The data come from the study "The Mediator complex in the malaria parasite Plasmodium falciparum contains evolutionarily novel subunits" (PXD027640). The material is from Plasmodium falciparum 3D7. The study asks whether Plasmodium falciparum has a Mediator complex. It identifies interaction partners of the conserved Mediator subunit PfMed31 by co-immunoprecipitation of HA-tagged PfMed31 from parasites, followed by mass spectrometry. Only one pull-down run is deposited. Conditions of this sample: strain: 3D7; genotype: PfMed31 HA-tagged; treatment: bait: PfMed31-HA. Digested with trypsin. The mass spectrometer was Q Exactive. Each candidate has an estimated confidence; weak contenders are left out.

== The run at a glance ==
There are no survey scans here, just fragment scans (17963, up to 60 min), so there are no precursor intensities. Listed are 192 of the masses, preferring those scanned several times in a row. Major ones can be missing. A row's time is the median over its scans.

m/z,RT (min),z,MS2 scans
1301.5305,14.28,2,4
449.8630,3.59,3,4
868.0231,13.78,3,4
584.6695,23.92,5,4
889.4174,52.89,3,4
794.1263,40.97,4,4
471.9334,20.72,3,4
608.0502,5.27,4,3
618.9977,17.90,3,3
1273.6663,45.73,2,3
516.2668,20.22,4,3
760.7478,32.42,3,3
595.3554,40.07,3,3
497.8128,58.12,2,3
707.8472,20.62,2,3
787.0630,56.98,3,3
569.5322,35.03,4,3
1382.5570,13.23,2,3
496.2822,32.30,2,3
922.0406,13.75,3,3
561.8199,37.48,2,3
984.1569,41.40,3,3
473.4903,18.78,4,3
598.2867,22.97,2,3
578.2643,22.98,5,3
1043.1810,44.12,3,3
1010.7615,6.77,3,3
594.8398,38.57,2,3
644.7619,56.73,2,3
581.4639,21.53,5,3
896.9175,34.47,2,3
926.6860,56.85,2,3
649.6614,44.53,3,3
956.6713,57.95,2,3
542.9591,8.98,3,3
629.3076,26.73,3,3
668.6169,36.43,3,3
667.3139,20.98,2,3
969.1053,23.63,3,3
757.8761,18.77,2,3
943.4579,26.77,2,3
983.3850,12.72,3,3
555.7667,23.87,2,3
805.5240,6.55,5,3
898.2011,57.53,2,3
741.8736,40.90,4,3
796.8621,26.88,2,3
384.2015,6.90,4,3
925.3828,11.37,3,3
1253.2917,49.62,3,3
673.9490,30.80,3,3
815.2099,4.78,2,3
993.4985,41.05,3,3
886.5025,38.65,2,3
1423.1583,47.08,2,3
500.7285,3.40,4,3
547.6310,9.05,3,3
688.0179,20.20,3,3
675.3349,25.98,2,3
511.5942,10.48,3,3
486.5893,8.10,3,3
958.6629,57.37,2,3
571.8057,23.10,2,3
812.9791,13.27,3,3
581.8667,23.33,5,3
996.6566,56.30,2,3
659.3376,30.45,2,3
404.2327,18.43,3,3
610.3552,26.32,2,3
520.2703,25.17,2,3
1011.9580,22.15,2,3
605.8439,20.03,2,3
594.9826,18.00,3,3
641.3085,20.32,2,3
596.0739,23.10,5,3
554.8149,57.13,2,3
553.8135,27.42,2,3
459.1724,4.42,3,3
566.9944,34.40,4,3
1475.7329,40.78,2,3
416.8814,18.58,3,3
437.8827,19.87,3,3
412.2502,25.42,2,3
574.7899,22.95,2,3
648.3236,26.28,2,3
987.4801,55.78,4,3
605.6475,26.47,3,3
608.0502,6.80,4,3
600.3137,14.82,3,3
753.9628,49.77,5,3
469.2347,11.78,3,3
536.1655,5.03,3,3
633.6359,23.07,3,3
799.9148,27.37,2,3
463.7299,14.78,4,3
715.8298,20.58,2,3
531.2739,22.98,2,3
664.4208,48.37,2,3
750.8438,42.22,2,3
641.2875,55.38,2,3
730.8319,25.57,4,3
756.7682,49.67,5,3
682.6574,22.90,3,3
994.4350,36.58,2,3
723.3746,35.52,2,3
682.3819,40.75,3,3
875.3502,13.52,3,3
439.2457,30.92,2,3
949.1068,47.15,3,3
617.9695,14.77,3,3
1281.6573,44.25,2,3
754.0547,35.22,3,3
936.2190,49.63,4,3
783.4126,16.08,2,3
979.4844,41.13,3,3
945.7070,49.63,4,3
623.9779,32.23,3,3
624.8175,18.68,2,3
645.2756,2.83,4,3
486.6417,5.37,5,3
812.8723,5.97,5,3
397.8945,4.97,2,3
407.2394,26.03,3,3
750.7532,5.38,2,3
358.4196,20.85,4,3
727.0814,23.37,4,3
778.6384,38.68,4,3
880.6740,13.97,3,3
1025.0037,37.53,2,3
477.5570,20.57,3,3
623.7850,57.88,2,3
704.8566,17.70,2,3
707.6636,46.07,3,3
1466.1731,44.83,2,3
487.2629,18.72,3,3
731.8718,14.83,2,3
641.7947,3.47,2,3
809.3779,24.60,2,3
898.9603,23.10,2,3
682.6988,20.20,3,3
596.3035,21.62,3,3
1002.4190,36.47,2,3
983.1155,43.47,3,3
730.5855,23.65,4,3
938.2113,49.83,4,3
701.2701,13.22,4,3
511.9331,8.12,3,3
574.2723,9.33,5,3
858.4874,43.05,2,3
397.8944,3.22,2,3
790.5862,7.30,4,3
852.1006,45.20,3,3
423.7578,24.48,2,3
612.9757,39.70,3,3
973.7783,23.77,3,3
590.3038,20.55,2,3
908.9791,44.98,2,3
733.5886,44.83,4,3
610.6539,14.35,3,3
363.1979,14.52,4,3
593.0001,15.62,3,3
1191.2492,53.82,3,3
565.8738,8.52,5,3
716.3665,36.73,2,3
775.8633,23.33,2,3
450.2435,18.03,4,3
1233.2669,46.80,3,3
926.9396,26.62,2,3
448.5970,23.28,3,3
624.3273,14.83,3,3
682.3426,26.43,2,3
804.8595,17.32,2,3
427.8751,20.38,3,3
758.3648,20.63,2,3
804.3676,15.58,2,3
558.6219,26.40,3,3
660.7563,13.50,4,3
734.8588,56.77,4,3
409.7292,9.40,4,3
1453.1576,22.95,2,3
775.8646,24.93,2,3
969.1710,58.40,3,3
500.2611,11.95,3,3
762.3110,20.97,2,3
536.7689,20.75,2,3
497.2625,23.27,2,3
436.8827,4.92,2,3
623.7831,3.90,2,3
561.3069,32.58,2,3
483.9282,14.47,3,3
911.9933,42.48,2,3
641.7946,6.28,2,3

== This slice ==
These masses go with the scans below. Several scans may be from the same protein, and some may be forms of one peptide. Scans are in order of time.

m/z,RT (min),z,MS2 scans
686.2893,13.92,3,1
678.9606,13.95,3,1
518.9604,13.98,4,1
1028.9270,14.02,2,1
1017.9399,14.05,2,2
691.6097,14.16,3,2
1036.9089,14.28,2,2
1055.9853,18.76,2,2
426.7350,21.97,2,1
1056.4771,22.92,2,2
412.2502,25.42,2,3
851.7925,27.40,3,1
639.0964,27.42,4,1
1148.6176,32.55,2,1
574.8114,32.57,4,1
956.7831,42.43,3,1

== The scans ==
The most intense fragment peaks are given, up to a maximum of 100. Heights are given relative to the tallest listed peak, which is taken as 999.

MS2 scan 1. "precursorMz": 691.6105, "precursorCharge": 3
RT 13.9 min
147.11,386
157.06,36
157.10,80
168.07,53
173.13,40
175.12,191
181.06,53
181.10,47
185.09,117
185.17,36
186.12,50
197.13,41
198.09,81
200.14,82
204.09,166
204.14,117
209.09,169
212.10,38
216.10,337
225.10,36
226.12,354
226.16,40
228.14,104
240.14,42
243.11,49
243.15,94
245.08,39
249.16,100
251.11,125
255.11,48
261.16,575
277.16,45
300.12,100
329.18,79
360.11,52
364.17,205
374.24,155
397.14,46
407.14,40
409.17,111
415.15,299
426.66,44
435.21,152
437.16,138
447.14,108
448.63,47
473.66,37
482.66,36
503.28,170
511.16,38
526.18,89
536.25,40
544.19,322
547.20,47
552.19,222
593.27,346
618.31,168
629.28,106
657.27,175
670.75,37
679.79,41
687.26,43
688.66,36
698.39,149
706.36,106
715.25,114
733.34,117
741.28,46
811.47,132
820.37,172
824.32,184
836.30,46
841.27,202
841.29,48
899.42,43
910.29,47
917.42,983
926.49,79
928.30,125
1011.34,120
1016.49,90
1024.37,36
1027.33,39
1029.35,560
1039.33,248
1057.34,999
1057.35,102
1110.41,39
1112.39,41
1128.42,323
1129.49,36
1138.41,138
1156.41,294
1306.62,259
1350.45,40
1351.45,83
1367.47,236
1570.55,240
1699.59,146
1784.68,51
Peptide candidates:
1. GSQNTEGESEVPSDDEINK plus a calcium ion in place of two protons (+37.947 Da), site not determined, strong
Identified fragments: 147.11 y1 | 261.16 y2 | 374.24 y3 | 503.28 y4 | 618.31 y5 | 733.34 y6 | 820.37 y7 | 917.42 y8 | 1016.49 y9 | 841.27 b8 | 928.30 b9 | 1057.34 b10 | 1156.41 b11 | 1570.55 b15 | 1699.59 b16 | 243.15 y2-18 | 899.42 y8-18 | 255.11 b3-18 | 910.29 b9-18 | 1039.33 b10-18 | 1138.41 b11-18 | 1029.35 a10 | 1128.42 a11 | 300.12 internal PSD | 360.11 internal DDE | 415.15 internal PSDD | 447.14 internal SDDE | 544.19 internal PSDDE | 657.27 internal PSDDEI

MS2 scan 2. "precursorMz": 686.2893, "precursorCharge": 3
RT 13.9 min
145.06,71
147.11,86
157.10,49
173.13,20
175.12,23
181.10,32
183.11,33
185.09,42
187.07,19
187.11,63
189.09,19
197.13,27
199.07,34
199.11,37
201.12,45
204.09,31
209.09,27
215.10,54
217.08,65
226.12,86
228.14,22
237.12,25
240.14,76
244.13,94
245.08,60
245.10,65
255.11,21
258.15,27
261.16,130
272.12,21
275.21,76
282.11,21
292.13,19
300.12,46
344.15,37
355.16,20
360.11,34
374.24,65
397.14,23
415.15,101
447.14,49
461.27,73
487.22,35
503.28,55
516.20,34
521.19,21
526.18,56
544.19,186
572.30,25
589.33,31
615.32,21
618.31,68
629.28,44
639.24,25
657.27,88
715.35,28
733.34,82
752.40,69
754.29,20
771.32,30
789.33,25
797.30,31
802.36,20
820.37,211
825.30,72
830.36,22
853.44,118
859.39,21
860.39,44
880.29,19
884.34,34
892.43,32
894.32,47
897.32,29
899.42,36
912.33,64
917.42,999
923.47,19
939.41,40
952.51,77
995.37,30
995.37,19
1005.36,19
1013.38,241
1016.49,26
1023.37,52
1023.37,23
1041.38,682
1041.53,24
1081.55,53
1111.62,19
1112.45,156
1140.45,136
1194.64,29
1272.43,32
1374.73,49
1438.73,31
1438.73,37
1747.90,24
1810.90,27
Relative to scan 1, this peptide measures about 15.96 Da lighter. Recurring here: that scan's y2, y3, y4, y5, y6, y7, y8 and y9. Shifted by that mass: that scan's b8 to 825.30, b9 to 912.33, b10 to 1041.38, b11 to 1140.45.
Peptide candidates:
1. GSQNTEGESEVPSDDEINK with a sodium ion in place of a proton (+21.982 Da) (unlocalised), strong
Identified fragments: 147.11 y1 | 261.16 y2 | 374.24 y3 | 503.28 y4 | 618.31 y5 | 733.34 y6 | 820.37 y7 | 917.42 y8 | 1016.49 y9 | 145.06 b2 | 639.24 b6 | 825.30 b8 | 912.33 b9 | 1041.38 b10 | 1140.45 b11 | 244.13 y2-17 | 802.36 y7-18 | 899.42 y8-18 | 255.11 b3-18 | 894.32 b9-18 | 1023.37 b10-18 | 797.30 a8 | 884.34 a9 | 1013.38 a10 | 1112.45 a11 | 157.10 internal PS-28 | 185.09 internal PS | 187.07 internal GE | 189.09 internal ES-28 | 197.13 internal VP | 199.07 internal ES-18 | 217.08 internal ES | 228.14 internal IN | 245.08 internal DE | 282.11 internal PSD-18 | 300.12 internal PSD | 360.11 internal DDE | 415.15 internal PSDD | 447.14 internal SDDE | 544.19 internal PSDDE | 657.27 internal PSDDEI

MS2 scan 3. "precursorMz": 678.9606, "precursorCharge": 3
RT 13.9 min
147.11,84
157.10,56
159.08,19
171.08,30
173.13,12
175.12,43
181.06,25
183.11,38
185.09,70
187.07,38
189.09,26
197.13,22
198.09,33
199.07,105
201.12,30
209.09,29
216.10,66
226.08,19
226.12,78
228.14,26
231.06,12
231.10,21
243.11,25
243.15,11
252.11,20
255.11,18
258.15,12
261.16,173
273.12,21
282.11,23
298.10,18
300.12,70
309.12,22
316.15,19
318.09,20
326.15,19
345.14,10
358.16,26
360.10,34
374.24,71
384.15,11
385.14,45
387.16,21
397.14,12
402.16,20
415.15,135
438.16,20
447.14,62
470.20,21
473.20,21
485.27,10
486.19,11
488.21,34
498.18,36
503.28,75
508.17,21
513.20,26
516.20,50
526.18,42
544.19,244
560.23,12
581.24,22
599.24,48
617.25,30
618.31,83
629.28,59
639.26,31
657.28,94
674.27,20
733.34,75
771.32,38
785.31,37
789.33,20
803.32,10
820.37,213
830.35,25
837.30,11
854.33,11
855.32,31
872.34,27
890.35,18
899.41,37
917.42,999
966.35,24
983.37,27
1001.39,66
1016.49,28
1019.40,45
Compared with scan 2, this peptide measures about 21.99 Da lighter. Recurring here: that scan's y2, y3, y4, y5, y6, y7, y8 and y9. Moved by the same mass: scan 2's b6 to 617.25, b8 to 803.32, b9 to 890.35, b10 to 1019.40.
Peptide candidates:
1. GSQNTEGESEVPSDDEINK, very strong
Identified fragments: 147.11 y1 | 261.16 y2 | 374.24 y3 | 503.28 y4 | 618.31 y5 | 733.34 y6 | 820.37 y7 | 917.42 y8 | 1016.49 y9 | 273.12 b3 | 387.16 b4 | 488.21 b5 | 617.25 b6 | 674.27 b7 | 803.32 b8 | 890.35 b9 | 1019.40 b10 | 243.15 y2-18 | 485.27 y4-18 | 899.41 y8-18 | 255.11 b3-18 | 470.20 b5-18 | 599.24 b6-18 | 785.31 b8-18 | 872.34 b9-18 | 1001.39 b10-18 | 157.10 internal PS-28 | 159.08 internal EG-28 | 185.09 internal PS | 187.07 internal EG | 197.13 internal VP | 198.09 internal SQ-18 | 216.10 internal SQ | 228.14 internal IN | 231.06 internal DD | 231.10 internal TE | 243.11 internal QN | 282.11 internal PSD-18 | 300.12 internal PSD | 316.15 internal SEV | 318.09 internal SDD | 345.14 internal NTE | 358.16 internal DEI | 360.10 internal DDE | 402.16 internal NTEG | 415.15 internal PSDD | 447.14 internal SDDE | 544.19 internal PSDDE | 657.28 internal PSDDEI

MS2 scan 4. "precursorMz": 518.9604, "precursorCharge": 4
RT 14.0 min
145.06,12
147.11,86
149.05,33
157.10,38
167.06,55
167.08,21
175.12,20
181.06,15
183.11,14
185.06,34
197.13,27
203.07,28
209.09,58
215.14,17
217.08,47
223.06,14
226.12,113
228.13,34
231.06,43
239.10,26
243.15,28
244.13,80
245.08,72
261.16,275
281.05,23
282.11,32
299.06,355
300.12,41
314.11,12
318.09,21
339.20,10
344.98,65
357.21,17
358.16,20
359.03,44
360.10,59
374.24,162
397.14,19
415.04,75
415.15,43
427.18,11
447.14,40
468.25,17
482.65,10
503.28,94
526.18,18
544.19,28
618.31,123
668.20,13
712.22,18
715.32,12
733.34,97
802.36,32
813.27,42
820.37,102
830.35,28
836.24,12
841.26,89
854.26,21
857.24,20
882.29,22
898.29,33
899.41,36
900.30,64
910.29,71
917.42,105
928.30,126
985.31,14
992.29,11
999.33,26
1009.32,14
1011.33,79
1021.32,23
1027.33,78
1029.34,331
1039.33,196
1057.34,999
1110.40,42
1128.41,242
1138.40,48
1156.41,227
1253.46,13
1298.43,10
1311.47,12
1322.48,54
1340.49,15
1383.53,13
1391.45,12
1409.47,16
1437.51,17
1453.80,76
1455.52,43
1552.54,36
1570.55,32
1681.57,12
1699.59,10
Same neutral mass as scan 1, in a different charge state and at about the same time. Recurring here: that scan's y1, y2, y3, y4, y5, y6, y7 and y8.
Peptide candidates:
1. GSQNTEGESEVPSDDEINK with a calcium ion in place of two protons (+37.947 Da); the site is not settled, strong
Identified fragments: 147.11 y1 | 261.16 y2 | 374.24 y3 | 503.28 y4 | 618.31 y5 | 733.34 y6 | 820.37 y7 | 917.42 y8 | 145.06 b2 | 712.22 b7 | 841.26 b8 | 928.30 b9 | 1057.34 b10 | 1156.41 b11 | 1253.46 b12 | 1340.49 b13 | 1455.52 b14 | 1570.55 b15 | 1699.59 b16 | 243.15 y2-18 | 244.13 y2-17 | 357.21 y3-17 | 715.32 y6-18 | 802.36 y7-18 | 899.41 y8-18 | 910.29 b9-18 | 1039.33 b10-18 | 1138.40 b11-18 | 1322.48 b13-18 | 1437.51 b14-18 | 1552.54 b15-18 | 1681.57 b16-18 | 813.27 a8 | 900.30 a9 | 1029.34 a10 | 1128.41 a11 | 185.06 internal SD-18 | 197.13 internal VP | 203.07 internal SD | 217.08 internal ES | 228.13 internal IN | 231.06 internal DD | 245.08 internal DE | 282.11 internal PSD-18 | 300.12 internal PSD | 318.09 internal SDD | 358.16 internal DEI | 360.10 internal DDE | 415.15 internal PSDD | 447.14 internal SDDE | 544.19 internal PSDDE

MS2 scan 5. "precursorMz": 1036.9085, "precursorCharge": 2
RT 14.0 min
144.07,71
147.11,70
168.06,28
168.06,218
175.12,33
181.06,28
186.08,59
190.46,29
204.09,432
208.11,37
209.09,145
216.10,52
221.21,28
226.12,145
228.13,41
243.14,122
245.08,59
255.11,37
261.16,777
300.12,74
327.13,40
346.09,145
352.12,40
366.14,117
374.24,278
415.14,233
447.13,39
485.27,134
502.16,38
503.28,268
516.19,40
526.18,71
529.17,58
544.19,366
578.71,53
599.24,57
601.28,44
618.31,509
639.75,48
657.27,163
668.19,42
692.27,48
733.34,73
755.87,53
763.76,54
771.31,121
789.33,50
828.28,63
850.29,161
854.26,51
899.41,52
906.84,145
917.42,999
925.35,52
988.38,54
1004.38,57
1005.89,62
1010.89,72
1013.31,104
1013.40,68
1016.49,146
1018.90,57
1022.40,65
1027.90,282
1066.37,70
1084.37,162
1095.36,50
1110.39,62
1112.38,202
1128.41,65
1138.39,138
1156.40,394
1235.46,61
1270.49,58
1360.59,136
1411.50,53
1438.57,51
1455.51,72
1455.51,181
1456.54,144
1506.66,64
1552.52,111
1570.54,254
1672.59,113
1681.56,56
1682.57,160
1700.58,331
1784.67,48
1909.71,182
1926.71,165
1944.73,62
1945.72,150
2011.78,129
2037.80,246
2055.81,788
Same neutral mass as scan 1, at another charge and at about the same time. A modification may sit on another residue here, which would move the fragments between the two sites. Recurring here: that scan's y1, y2, y3, y4, y5, y6, y8 and y9.
Peptide candidates:
1. GSQNTEGESEVPSDDEINK and a calcium ion in place of two protons (+37.947 Da), position not fixed by the fragments, strong
Identified fragments: 147.11 y1 | 261.16 y2 | 374.24 y3 | 503.28 y4 | 618.31 y5 | 733.34 y6 | 917.42 y8 | 1016.49 y9 | 1156.40 b11 | 1455.51 b14 | 1570.54 b15 | 1926.71 b18 | 243.14 y2-18 | 485.27 y4-18 | 601.28 y5-17 | 899.41 y8-18 | 255.11 b3-18 | 599.24 b6-18 | 1138.39 b11-18 | 1552.52 b15-18 | 1681.56 b16-18 | 1682.57 b16-17 | 1128.41 a11 | 1027.90 precursor-18^2+ | 216.10 internal SQ | 228.13 internal IN | 245.08 internal DE | 300.12 internal PSD | 415.14 internal PSDD | 447.13 internal SDDE | 544.19 internal PSDDE | 657.27 internal PSDDEI

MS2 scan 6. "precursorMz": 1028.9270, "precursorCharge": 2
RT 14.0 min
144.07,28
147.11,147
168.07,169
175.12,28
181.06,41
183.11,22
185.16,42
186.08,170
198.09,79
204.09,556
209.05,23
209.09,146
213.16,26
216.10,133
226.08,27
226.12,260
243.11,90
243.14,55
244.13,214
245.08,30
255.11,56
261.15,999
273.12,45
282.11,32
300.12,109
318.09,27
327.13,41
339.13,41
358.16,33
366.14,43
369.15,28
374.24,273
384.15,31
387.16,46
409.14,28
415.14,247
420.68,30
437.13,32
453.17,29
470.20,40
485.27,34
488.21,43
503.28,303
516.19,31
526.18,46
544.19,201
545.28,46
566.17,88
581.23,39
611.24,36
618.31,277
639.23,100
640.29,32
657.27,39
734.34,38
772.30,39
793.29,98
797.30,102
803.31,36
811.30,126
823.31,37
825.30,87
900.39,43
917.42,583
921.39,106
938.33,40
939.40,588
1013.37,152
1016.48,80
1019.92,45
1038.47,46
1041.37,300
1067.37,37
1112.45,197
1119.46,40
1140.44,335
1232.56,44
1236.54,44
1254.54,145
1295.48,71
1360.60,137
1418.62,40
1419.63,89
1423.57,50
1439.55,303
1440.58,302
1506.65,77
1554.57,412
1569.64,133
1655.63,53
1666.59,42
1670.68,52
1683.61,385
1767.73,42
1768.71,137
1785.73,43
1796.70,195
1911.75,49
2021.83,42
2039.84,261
Same neutral mass as scan 2, in a different charge state and at about the same time. The peaks in common include that scan's b11, y1, y2, y3, y4, y5, y8 and y9.
Peptide candidates:
1. GSQNTEGESEVPSDDEINK with a sodium ion in place of a proton (+21.982 Da); the site is not settled, strong
Identified fragments: 147.11 y1 | 261.15 y2 | 374.24 y3 | 503.28 y4 | 618.31 y5 | 917.42 y8 | 1016.48 y9 | 1232.56 y11 | 1418.62 y13 | 1569.64 y14 | 1670.68 y15 | 273.12 b3 | 387.16 b4 | 488.21 b5 | 639.23 b6 | 825.30 b8 | 1041.37 b10 | 1140.44 b11 | 1439.55 b14 | 1554.57 b15 | 1683.61 b16 | 1796.70 b17 | 243.14 y2-18 | 244.13 y2-17 | 485.27 y4-18 | 900.39 y8-17 | 255.11 b3-18 | 369.15 b4-18 | 470.20 b5-18 | 1666.59 b16-17 | 611.24 a6 | 797.30 a8 | 1013.37 a10 | 1768.71 a17 | 1019.92 precursor-18^2+ | 198.09 internal SQ-18 | 216.10 internal SQ | 243.11 internal QN | 245.08 internal DE | 282.11 internal PSD-18 | 300.12 internal PSD | 318.09 internal SDD | 358.16 internal DEI | 415.14 internal PSDD | 544.19 internal PSDDE | 657.27 internal PSDDEI

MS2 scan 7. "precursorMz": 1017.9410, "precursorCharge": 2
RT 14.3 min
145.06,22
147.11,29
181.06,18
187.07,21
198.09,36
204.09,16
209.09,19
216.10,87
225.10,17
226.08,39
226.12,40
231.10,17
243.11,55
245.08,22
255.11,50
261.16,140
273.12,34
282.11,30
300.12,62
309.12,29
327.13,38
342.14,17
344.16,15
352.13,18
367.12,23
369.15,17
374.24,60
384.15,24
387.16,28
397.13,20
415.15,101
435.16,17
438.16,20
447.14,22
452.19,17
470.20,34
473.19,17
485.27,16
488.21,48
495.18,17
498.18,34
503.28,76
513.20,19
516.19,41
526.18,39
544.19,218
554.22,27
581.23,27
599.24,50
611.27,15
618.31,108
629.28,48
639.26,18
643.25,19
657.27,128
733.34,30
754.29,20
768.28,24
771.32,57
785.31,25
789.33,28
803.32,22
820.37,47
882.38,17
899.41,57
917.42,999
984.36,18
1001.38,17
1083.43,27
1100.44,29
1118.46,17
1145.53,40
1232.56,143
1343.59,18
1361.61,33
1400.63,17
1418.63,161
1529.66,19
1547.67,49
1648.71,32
Same neutral mass as scan 3, in a different charge state and at about the same time. The peaks in common include scan 3's y1, y2, y3, y4, y5, y6, y7 and y8.
Peptide candidates:
1. GSQNTEGESEVPSDDEINK, very strong
Identified fragments: 147.11 y1 | 261.16 y2 | 374.24 y3 | 503.28 y4 | 618.31 y5 | 733.34 y6 | 820.37 y7 | 917.42 y8 | 1145.53 y10 | 1232.56 y11 | 1361.61 y12 | 1418.63 y13 | 1547.67 y14 | 1648.71 y15 | 145.06 b2 | 273.12 b3 | 387.16 b4 | 488.21 b5 | 803.32 b8 | 1118.46 b11 | 485.27 y4-18 | 899.41 y8-18 | 1343.59 y12-18 | 1400.63 y13-18 | 1529.66 y14-18 | 255.11 b3-18 | 369.15 b4-18 | 470.20 b5-18 | 599.24 b6-18 | 785.31 b8-18 | 1001.38 b10-18 | 1100.44 b11-18 | 187.07 internal EG | 198.09 internal SQ-18 | 216.10 internal SQ | 231.10 internal TE | 243.11 internal QN | 245.08 internal DE | 282.11 internal PSD-18 | 300.12 internal PSD | 344.16 internal QNT | 415.15 internal PSDD | 447.14 internal SDDE | 473.19 internal DDEI | 544.19 internal PSDDE | 657.27 internal PSDDEI

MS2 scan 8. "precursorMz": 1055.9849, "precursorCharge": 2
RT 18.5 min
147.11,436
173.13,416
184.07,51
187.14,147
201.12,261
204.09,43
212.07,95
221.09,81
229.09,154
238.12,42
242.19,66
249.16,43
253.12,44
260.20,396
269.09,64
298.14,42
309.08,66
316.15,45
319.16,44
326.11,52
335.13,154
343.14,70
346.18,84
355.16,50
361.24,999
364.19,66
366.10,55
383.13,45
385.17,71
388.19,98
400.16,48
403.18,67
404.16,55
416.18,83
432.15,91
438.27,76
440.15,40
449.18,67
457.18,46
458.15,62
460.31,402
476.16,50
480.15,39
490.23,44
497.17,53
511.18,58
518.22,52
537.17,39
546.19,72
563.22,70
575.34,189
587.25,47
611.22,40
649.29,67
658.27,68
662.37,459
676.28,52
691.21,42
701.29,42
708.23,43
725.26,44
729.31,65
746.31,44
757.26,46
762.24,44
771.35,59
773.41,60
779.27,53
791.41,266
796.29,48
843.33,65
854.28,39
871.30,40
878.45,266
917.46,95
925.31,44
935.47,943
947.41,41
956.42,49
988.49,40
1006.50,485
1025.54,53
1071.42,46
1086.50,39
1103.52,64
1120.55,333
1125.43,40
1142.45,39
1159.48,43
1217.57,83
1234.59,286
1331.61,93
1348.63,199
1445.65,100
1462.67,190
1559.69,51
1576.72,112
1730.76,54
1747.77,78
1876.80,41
Peptide candidates:
1. SLYGNNNNNNAGSESDVTLK, very strong
Identified fragments: 147.11 y1 | 260.20 y2 | 361.24 y3 | 460.31 y4 | 575.34 y5 | 662.37 y6 | 791.41 y7 | 878.45 y8 | 935.47 y9 | 1006.50 y10 | 1120.55 y11 | 1234.59 y12 | 1348.63 y13 | 1462.67 y14 | 1576.72 y15 | 1747.77 y17 | 201.12 b2 | 364.19 b3 | 649.29 b6 | 242.19 y2-18 | 773.41 y7-18 | 917.46 y9-18 | 988.49 y10-18 | 1103.52 y11-17 | 1217.57 y12-17 | 1331.61 y13-17 | 1445.65 y14-17 | 1559.69 y15-17 | 1730.76 y17-17 | 947.41 y18-17^2+ | 346.18 b3-18 | 518.22 b5-17 | 746.31 b7-17 | 1159.48 b11-17 | 173.13 a2 | 221.09 internal YG | 229.09 internal NN | 298.14 internal DVT-18 | 316.15 internal DVT | 335.13 internal YGN | 343.14 internal NNN | 400.16 internal GNNN | 403.18 internal SDVT | 449.18 internal YGNN | 457.18 internal NNNN

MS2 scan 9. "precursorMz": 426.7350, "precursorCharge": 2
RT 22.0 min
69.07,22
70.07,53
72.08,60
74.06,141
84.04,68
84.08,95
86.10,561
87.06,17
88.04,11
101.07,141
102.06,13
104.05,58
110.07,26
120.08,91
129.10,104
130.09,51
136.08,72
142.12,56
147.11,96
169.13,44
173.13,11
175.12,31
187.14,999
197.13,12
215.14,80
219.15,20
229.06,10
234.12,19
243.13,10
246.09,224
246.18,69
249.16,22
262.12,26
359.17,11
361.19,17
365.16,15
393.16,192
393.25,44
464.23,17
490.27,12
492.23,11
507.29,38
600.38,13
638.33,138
Peptide candidates:
1. TIMNFVK, very strong
Identified fragments: 147.11 y1 | 246.18 y2 | 393.25 y3 | 507.29 y4 | 638.33 y5 | 215.14 b2 | 129.10 y1-18 | 130.09 y1-17 | 490.27 y4-17 | 197.13 b2-18 | 74.06 a1 | 187.14 a2 | 234.12 internal NF-28 | 246.09 internal MN | 262.12 internal NF | 359.17 internal IMN | 361.19 internal NFV | 393.16 internal MNF | 492.23 internal MNFV | 72.08 imm V | 84.08 imm K-17 | 86.10 imm L/I | 87.06 imm N | 104.05 imm M | 120.08 imm F

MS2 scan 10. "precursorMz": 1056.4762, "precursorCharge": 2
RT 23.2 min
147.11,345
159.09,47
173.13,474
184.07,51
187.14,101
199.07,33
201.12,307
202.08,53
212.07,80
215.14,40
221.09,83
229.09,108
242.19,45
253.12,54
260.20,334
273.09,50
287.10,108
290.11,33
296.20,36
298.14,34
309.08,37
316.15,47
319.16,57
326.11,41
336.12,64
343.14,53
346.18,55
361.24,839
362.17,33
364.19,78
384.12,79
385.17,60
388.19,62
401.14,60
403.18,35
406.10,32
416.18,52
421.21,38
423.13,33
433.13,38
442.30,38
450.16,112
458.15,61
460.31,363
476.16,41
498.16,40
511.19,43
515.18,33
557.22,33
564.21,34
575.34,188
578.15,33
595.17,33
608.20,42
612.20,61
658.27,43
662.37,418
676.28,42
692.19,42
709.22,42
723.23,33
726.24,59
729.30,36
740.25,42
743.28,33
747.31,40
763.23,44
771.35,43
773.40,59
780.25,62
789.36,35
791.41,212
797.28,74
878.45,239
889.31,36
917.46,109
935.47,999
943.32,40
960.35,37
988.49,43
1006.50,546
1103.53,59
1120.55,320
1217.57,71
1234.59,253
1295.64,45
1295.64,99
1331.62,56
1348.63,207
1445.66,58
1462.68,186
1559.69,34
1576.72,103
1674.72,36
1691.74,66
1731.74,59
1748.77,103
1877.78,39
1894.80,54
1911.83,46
Relative to scan 8, the neutral mass is about 0.98 Da heavier. The peaks in common include that scan's y8, y9, y10, y11, y12, y13, y14 and y15. Moved by the same mass: that scan's y17 to 1748.77.
Peptide candidates:
1. SLYGN[Deamidated]NNNNNAGSESDVTLK, strong
2. SLYGNN[Deamidated]NNNNAGSESDVTLK, very weak
Same sequence; the site is what is uncertain.
Identified fragments (top candidate): 147.11 y1 | 260.20 y2 | 361.24 y3 | 460.31 y4 | 575.34 y5 | 662.37 y6 | 791.41 y7 | 878.45 y8 | 935.47 y9 | 1006.50 y10 | 1120.55 y11 | 1234.59 y12 | 1348.63 y13 | 1462.68 y14 | 1576.72 y15 | 1691.74 y16 | 1748.77 y17 | 1911.83 y18 | 201.12 b2 | 364.19 b3 | 421.21 b4 | 242.19 y2-18 | 442.30 y4-18 | 773.40 y7-18 | 917.46 y9-18 | 988.49 y10-18 | 1103.53 y11-17 | 1217.57 y12-17 | 1331.62 y13-17 | 1445.66 y14-17 | 1559.69 y15-17 | 1674.72 y16-17 | 1731.74 y17-17 | 1894.80 y18-17 | 346.18 b3-18 | 173.13 a2 | 187.14 internal TL-28 | 215.14 internal TL | 221.09 internal YG | 229.09 internal NN | 287.10 internal GN[Deamidated]N | 298.14 internal DVT-18 | 316.15 internal DVT | 336.12 internal YGN[Deamidated] | 343.14 internal NNN | 401.14 internal GN[Deamidated]NN | 403.18 internal SDVT | 450.16 internal YGN[Deamidated]N

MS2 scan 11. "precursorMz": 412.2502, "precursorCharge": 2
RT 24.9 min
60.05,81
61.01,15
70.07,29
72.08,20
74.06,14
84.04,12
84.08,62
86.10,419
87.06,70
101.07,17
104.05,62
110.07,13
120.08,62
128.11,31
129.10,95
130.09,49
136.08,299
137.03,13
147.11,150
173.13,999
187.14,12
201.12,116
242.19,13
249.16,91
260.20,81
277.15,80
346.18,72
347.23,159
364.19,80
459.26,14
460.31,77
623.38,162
Peptide candidates:
1. SLYLSLK, very strong
Identified fragments: 147.11 y1 | 260.20 y2 | 347.23 y3 | 460.31 y4 | 623.38 y5 | 201.12 b2 | 364.19 b3 | 129.10 y1-18 | 130.09 y1-17 | 242.19 y2-18 | 346.18 b3-18 | 459.26 b4-18 | 60.05 a1 | 173.13 a2 | 249.16 internal LY-28 | 277.15 internal LY | 84.08 imm K-17 | 86.10 imm L/I | 136.08 imm Y

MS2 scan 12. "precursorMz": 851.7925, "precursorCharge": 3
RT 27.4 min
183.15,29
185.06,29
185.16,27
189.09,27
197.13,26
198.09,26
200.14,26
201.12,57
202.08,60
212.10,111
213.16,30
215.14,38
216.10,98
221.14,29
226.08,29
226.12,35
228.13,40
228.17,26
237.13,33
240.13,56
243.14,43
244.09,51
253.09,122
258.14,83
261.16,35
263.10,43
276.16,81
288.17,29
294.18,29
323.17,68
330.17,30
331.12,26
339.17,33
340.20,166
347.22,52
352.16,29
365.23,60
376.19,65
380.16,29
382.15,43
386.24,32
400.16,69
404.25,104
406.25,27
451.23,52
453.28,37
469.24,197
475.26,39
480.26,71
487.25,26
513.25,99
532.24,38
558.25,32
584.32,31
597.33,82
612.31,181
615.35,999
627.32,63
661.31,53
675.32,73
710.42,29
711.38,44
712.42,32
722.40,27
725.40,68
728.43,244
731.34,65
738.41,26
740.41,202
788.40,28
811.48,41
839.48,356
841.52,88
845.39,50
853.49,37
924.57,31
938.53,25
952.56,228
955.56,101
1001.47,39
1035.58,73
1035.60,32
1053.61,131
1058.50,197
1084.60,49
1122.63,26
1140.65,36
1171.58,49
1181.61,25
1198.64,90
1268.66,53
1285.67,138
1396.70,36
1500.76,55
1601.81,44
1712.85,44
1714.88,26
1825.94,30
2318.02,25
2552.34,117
Peptide candidates:
1. KVHDFLVLTSQSNENLLPNKEK, very strong
Identified fragments: 276.16 y2 | 404.25 y3 | 615.35 y5 | 728.43 y6 | 841.52 y7 | 955.56 y8 | 1084.60 y9 | 1198.64 y10 | 1285.67 y11 | 1500.76 y13 | 1601.81 y14 | 1714.88 y15 | 228.17 b2 | 365.23 b3 | 480.26 b4 | 627.32 b5 | 740.41 b6 | 839.48 b7 | 952.56 b8 | 1053.61 b9 | 1140.65 b10 | 1712.85 b15 | 1825.94 b16 | 258.14 y2-18 | 386.24 y3-18 | 597.33 y5-18 | 710.42 y6-18 | 938.53 y8-17 | 1181.61 y10-17 | 1396.70 y12-17 | 347.22 b3-18 | 722.40 b6-18 | 1035.60 b9-18 | 1122.63 b10-18 | 712.42 a6 | 811.48 a7 | 924.57 a8 | 185.16 internal LV-28 | 189.09 internal TS | 197.13 internal LT-18 | 198.09 internal SQ-18 | 200.14 internal NL-28 | 202.08 internal SN | 212.10 internal PN | 213.16 internal LV | 215.14 internal LT | 216.10 internal SQ | 226.08 internal NE-18 | 228.13 internal NL | 237.13 internal VH | 243.14 internal NK | 244.09 internal NE | 253.09 internal HD | 261.16 internal FL | 263.10 internal DF | 331.12 internal SNE | 340.20 internal PNK | 352.16 internal VHD | 376.19 internal DFL | 400.16 internal HDF | 453.28 internal LPNK | 469.24 internal PNKE | 475.26 internal DFLV | 513.25 internal HDFL

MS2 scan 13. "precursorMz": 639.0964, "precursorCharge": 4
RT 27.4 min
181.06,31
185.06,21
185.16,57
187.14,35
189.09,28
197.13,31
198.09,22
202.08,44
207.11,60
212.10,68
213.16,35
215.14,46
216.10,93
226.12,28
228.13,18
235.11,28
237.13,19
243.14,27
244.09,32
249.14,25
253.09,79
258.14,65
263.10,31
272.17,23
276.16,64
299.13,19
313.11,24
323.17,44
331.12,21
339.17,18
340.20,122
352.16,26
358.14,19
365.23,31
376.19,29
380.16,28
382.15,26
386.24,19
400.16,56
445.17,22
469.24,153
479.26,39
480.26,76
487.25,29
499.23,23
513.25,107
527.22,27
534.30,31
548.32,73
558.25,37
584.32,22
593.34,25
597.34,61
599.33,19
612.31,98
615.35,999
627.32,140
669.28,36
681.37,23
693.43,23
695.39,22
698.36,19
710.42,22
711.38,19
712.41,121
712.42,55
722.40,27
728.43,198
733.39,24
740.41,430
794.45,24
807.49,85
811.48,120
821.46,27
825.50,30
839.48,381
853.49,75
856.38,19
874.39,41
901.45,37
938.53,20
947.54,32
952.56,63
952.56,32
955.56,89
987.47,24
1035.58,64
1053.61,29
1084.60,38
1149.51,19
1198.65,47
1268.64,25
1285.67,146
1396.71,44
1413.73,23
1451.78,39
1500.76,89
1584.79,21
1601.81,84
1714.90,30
The same neutral mass as scan 12, at another charge and at about the same time. The peaks in common include scan 12's y6, y8, y9, y10, y11, y13, y14 and y15.
Peptide candidates:
1. KVHDFLVLTSQSNENLLPNKEK, very strong
Identified fragments: 276.16 y2 | 615.35 y5 | 728.43 y6 | 955.56 y8 | 1084.60 y9 | 1198.65 y10 | 1285.67 y11 | 1413.73 y12 | 1500.76 y13 | 1601.81 y14 | 1714.90 y15 | 365.23 b3 | 480.26 b4 | 627.32 b5 | 740.41 b6 | 839.48 b7 | 952.56 b8 | 1053.61 b9 | 258.14 y2-18 | 386.24 y3-18 | 597.34 y5-18 | 710.42 y6-18 | 938.53 y8-17 | 1268.64 y11-17 | 1396.71 y12-17 | 698.36 y12-18^2+ | 1584.79 y14-17 | 722.40 b6-18 | 821.46 b7-18 | 599.33 a5 | 712.41 a6 | 811.48 a7 | 185.16 internal LV-28 | 187.14 internal LT-28 | 189.09 internal TS | 197.13 internal LT-18 | 198.09 internal SQ-18 | 202.08 internal SN | 212.10 internal PN | 213.16 internal LV | 215.14 internal LT | 216.10 internal SQ | 228.13 internal NL | 235.11 internal DF-28 | 237.13 internal VH | 243.14 internal NK | 244.09 internal NE | 253.09 internal HD | 263.10 internal DF | 313.11 internal SNE-18 | 331.12 internal SNE | 340.20 internal PNK | 352.16 internal VHD | 358.14 internal NEN | 376.19 internal DFL | 400.16 internal HDF | 445.17 internal SNEN | 469.24 internal PNKE | 499.23 internal VHDF | 513.25 internal HDFL

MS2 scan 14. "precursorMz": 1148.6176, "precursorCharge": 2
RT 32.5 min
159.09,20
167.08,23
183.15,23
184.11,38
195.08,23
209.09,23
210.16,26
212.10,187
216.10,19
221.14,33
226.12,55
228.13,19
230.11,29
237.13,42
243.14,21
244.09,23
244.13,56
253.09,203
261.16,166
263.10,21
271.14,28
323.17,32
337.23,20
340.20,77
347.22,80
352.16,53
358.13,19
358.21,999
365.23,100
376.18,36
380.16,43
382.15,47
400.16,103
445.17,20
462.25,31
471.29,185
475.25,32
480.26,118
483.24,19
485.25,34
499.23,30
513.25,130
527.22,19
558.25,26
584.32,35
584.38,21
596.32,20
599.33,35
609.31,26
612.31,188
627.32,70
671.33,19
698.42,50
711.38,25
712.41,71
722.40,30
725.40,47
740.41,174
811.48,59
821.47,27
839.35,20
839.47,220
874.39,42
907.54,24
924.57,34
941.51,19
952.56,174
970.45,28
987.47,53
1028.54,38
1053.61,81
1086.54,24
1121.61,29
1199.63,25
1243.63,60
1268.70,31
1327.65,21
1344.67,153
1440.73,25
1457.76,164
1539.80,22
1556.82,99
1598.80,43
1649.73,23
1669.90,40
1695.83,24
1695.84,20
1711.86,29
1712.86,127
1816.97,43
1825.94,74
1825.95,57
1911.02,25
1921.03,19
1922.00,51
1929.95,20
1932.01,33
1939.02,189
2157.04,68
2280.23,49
Compared with scan 12, this peptide measures about 257.14 Da lighter. Recurring here: that scan's b4, b5, b6, b7, b8, b9, b15 and b16. Shifted by that mass: that scan's y5 to 358.21 (y3 here), y6 to 471.29 (y4 here), y7 to 584.38 (y5 here), y8 to 698.42 (y6 here), y10 to 941.51 (y8 here).
Peptide candidates:
1. KVHDFLVLTSQSNENLLPNK, very strong
Identified fragments: 261.16 y2 | 358.21 y3 | 471.29 y4 | 584.38 y5 | 698.42 y6 | 941.51 y8 | 1028.54 y9 | 1243.63 y11 | 1344.67 y12 | 1457.76 y13 | 1556.82 y14 | 1669.90 y15 | 1816.97 y16 | 1932.01 y17 | 365.23 b3 | 480.26 b4 | 627.32 b5 | 740.41 b6 | 839.47 b7 | 952.56 b8 | 1053.61 b9 | 1268.70 b11 | 1712.86 b15 | 1825.95 b16 | 1939.02 b17 | 243.14 y2-18 | 244.13 y2-17 | 340.20 y3-18 | 1327.65 y12-17 | 1440.73 y13-17 | 1539.80 y14-17 | 210.16 b2-18 | 347.22 b3-18 | 462.25 b4-18 | 609.31 b5-18 | 722.40 b6-18 | 821.47 b7-18 | 1695.83 b15-17 | 1921.03 b17-18 | 1922.00 b17-17 | 337.23 a3 | 599.33 a5 | 712.41 a6 | 811.48 a7 | 924.57 a8 | 1911.02 a17 | 184.11 internal PN-28 | 212.10 internal PN | 216.10 internal SQ | 228.13 internal NL | 237.13 internal VH | 244.09 internal NE | 253.09 internal HD | 263.10 internal DF | 352.16 internal VHD | 358.13 internal NEN | 376.18 internal DFL | 400.16 internal HDF | 445.17 internal SNEN | 475.25 internal DFLV | 499.23 internal VHDF | 513.25 internal HDFL

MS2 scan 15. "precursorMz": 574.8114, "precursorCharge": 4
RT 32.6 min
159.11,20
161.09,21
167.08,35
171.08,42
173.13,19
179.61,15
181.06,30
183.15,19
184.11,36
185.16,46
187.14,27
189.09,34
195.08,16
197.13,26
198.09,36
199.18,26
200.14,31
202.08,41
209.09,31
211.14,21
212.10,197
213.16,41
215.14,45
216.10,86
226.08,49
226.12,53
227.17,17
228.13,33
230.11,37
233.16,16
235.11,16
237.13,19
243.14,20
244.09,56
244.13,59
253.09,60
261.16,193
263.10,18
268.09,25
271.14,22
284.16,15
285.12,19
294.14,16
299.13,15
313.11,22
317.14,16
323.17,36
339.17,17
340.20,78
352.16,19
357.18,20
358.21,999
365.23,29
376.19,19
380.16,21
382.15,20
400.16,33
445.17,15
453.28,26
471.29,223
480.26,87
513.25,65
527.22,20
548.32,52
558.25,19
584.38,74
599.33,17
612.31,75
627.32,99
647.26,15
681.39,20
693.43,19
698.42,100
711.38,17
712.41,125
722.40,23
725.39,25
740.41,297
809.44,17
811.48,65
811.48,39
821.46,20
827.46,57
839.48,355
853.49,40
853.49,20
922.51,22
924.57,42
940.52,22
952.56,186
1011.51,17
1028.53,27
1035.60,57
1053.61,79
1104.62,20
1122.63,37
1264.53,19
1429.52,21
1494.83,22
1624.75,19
The same neutral mass as scan 14, at another charge and at about the same time. Recurring here: scan 14's b8, b9, y2, y3, y4, y5, y6 and y9.
Peptide candidates:
1. KVHDFLVLTSQSNENLLPNK, very strong
Identified fragments: 261.16 y2 | 358.21 y3 | 179.61 y3^2+ | 471.29 y4 | 584.38 y5 | 698.42 y6 | 827.46 y7 | 1028.53 y9 | 365.23 b3 | 480.26 b4 | 627.32 b5 | 740.41 b6 | 839.48 b7 | 952.56 b8 | 1053.61 b9 | 243.14 y2-18 | 244.13 y2-17 | 340.20 y3-18 | 453.28 y4-18 | 681.39 y6-17 | 1011.51 y9-17 | 211.14 b2-17 | 722.40 b6-18 | 821.46 b7-18 | 1035.60 b9-18 | 1122.63 b10-18 | 599.33 a5 | 712.41 a6 | 811.48 a7 | 924.57 a8 | 161.09 internal TS-28 | 171.08 internal TS-18 | 184.11 internal PN-28 | 185.16 internal LV-28 | 187.14 internal LT-28 | 189.09 internal TS | 197.13 internal LT-18 | 198.09 internal SQ-18 | 199.18 internal LL-28 | 200.14 internal NL-28 | 202.08 internal SN | 212.10 internal PN | 213.16 internal LV | 215.14 internal LT | 216.10 internal SQ | 226.08 internal NE-18 | 227.17 internal LL | 228.13 internal NL | 235.11 internal DF-28 | 237.13 internal VH | 244.09 internal NE | 253.09 internal HD | 263.10 internal DF | 299.13 internal TSQ-18 | 317.14 internal TSQ | 339.17 internal ENL-18 | 352.16 internal VHD | 357.18 internal ENL | 376.19 internal DFL | 400.16 internal HDF | 445.17 internal SNEN | 513.25 internal HDFL

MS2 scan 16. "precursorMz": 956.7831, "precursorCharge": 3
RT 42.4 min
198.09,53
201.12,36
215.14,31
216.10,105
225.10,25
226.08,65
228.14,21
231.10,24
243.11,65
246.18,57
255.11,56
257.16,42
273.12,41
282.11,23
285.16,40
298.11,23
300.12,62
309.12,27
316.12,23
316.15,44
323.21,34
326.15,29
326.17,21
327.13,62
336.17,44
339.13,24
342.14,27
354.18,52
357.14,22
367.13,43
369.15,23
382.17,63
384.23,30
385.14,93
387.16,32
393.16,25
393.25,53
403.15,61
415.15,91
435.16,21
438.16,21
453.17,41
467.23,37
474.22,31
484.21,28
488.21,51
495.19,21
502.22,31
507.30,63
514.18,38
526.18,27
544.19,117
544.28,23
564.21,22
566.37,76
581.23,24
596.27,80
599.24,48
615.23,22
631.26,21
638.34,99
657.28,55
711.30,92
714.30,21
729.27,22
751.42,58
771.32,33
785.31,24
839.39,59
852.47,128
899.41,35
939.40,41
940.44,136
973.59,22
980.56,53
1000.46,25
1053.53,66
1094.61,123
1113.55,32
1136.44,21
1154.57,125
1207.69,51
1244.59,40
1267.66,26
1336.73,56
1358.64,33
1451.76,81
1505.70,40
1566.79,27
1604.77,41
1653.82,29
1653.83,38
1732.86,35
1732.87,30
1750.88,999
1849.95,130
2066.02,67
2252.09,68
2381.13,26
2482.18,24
Compared with scan 7, this peptide measures about 833.46 Da heavier. The peaks in common include scan 7's b3, b4 and b5. Moved by the same mass: that scan's y1 to 980.56 (y8 here), y2 to 1094.61 (y9 here), y3 to 1207.69 (y10 here), y4 to 1336.73 (y11 here), y5 to 1451.76 (y12 here).
Peptide candidates:
1. GSQNTEGESEVPSDDEINKTIMNFVK, strong
Identified fragments: 246.18 y2 | 393.25 y3 | 507.30 y4 | 638.34 y5 | 751.42 y6 | 852.47 y7 | 980.56 y8 | 1094.61 y9 | 1207.69 y10 | 1336.73 y11 | 1451.76 y12 | 1566.79 y13 | 1653.82 y14 | 1750.88 y15 | 1849.95 y16 | 2066.02 y18 | 2252.09 y20 | 2381.13 y21 | 2482.18 y22 | 273.12 b3 | 387.16 b4 | 488.21 b5 | 1732.86 y15-18 | 255.11 b3-18 | 369.15 b4-18 | 599.24 b6-18 | 785.31 b8-18 | 198.09 internal SQ-18 | 215.14 internal TI | 216.10 internal SQ | 228.14 internal IN | 231.10 internal TE | 243.11 internal QN | 282.11 internal PSD-18 | 298.11 internal EGE-18 | 300.12 internal PSD | 316.12 internal EGE | 316.15 internal SEV | 326.17 internal EVP | 393.16 internal MNF | 403.15 internal EGES | 415.15 internal PSDD | 544.19 internal PSDDE | 657.28 internal PSDDEI

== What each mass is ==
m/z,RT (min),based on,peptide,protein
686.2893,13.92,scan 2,"GSQNTEGESEVPSDDEINK plus a sodium ion in place of a proton (+21.982 Da), site not determined",RhopH2
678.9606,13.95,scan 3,GSQNTEGESEVPSDDEINK,RhopH2
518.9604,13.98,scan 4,"GSQNTEGESEVPSDDEINK plus a calcium ion in place of two protons (+37.947 Da), site not determined",RhopH2
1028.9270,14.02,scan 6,GSQNTEGESEVPSDDEINK with a sodium ion in place of a proton (+21.982 Da) (unlocalised),RhopH2
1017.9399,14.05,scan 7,GSQNTEGESEVPSDDEINK,RhopH2
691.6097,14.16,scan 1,"GSQNTEGESEVPSDDEINK, carrying a calcium ion in place of two protons (+37.947 Da) at an undetermined site",RhopH2
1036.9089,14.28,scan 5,GSQNTEGESEVPSDDEINK with a calcium ion in place of two protons (+37.947 Da) (unlocalised),RhopH2
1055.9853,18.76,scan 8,SLYGNNNNNNAGSESDVTLK,RhopH2
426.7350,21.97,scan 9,TIMNFVK,RhopH2
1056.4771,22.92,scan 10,SLYGN[Deamidated]NNNNNAGSESDVTLK (site uncertain),RhopH2
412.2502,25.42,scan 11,SLYLSLK,RhopH2
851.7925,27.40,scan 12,KVHDFLVLTSQSNENLLPNKEK,RhopH2
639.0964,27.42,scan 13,KVHDFLVLTSQSNENLLPNKEK,RhopH2
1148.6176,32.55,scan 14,KVHDFLVLTSQSNENLLPNK,RhopH2
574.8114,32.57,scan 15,KVHDFLVLTSQSNENLLPNK,RhopH2
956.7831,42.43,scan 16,GSQNTEGESEVPSDDEINKTIMNFVK,RhopH2

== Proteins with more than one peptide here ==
- Scans 1, 2, 3, 4, 5, 6, 7, 8, 9, 10, 11, 12, 13, 14, 15 and 16: 7 peptides of High molecular weight rhoptry protein 2 (RhopH2, C0H571). These scans cover residues 103-155 and 169-190 of its 1378 residues.